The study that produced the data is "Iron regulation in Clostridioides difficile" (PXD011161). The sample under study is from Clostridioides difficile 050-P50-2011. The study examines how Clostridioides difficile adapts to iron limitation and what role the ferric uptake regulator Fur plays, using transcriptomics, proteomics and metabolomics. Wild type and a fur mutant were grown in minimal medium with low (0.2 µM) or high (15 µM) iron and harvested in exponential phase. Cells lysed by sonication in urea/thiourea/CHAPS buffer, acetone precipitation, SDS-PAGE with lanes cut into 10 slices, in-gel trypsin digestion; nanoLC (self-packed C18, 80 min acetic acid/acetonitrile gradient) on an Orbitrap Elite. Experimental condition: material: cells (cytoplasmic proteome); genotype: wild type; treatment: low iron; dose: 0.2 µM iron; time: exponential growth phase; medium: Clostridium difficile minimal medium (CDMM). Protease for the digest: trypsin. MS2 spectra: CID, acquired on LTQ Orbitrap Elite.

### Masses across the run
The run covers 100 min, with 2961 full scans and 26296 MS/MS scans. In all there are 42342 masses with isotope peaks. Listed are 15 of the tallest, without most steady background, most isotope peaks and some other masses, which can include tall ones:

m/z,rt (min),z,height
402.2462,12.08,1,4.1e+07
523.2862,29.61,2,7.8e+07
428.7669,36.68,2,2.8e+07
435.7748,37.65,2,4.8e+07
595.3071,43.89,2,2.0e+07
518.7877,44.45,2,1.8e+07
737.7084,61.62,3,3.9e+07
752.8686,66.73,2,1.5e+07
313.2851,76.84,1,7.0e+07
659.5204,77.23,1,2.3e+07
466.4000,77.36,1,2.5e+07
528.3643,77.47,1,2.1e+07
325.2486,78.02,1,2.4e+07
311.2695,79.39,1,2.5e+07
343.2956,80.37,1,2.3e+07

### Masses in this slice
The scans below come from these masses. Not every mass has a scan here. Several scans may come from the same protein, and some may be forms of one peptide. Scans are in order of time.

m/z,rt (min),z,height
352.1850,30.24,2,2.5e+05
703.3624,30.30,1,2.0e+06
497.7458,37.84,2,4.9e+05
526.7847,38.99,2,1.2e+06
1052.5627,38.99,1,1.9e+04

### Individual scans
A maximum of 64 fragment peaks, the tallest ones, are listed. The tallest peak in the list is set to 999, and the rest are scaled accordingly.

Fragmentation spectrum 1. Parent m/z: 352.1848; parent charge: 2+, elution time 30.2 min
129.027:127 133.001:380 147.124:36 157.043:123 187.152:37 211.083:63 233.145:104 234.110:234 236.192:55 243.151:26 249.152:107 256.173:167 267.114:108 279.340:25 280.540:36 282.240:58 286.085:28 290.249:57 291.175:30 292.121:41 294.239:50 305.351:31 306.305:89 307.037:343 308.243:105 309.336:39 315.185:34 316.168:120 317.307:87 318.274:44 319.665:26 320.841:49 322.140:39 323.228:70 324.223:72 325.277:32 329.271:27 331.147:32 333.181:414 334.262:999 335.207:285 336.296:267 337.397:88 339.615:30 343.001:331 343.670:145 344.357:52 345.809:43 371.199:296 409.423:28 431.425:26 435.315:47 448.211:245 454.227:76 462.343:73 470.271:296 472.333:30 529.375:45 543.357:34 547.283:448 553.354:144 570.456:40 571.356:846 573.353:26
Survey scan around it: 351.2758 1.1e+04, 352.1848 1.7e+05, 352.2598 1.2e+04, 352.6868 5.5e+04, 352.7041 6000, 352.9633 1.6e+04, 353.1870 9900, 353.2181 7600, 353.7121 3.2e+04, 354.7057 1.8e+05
Top candidate: GVVDVTN
Confidence in the match: 98%
Protein: ABC transporter sugar-family permease (SAMEA1402399_01979, A0AB74QH70)
Explained peaks: y2 +TN at 234.110; y3 +V at 333.181; y4 +D at 448.211; y5 +V at 547.283; b3 +GVV at 256.173; b4 +D at 371.199; b5 +V at 470.271

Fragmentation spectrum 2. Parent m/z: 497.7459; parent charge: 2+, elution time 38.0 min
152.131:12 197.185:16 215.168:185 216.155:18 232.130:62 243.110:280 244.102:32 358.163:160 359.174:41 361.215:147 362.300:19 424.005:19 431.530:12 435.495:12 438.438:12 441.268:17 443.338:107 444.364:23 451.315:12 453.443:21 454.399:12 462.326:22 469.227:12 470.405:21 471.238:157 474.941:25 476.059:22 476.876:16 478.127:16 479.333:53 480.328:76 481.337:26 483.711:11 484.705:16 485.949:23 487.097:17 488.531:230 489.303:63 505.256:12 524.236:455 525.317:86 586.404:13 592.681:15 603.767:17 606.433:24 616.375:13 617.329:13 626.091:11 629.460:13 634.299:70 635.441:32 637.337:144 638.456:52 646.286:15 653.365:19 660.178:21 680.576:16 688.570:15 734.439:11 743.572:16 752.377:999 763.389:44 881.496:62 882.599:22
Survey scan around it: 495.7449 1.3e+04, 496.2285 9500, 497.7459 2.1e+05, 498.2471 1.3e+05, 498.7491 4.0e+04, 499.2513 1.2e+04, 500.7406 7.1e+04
Top candidate: LEDLYEGR
Confidence in the match: 98%
Protein: K/Mg/Cd/Cu/Zn/Na/Ca/Na/H-transporting P-type ATPase (CD630_03130, Q18D50)
Explained peaks: y4 at 524.236; y5 +L at 637.337; y6 +D at 752.377; b3 +LED at 358.163; b4 +L at 471.238; b5 +Y at 634.299

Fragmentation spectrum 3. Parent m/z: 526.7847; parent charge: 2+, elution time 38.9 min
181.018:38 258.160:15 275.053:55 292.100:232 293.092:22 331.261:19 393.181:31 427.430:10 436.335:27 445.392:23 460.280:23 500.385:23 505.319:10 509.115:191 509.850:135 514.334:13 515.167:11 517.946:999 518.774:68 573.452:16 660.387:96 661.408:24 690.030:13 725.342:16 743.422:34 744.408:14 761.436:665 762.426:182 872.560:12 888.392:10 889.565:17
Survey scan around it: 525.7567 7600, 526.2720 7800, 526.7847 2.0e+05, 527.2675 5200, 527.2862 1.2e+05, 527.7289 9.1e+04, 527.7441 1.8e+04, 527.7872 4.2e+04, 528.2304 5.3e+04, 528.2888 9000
Top candidate: YQTSLELAK
Confidence in the match: 90%
Protein: Hemagglutinin/adhesin cwpV (cwpV, Q188W0)
Explained peaks: y4 at 460.280; y6 +SL at 660.387; y7 +T at 761.436; b3 +YQT at 393.181; y7-H2O at 743.422; y7-NH3 at 744.408

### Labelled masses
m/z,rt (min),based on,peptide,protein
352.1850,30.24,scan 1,GVVDVTN,ABC transporter sugar-family permease (A0AB74QH70)
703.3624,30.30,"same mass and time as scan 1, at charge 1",GVVDVTN,ABC transporter sugar-family permease (A0AB74QH70)
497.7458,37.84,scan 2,LEDLYEGR,K/Mg/Cd/Cu/Zn/Na/Ca/Na/H-transporting P-type ATPase (Q18D50)
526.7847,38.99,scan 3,YQTSLELAK,cwpV
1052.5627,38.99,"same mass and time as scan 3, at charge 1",YQTSLELAK,cwpV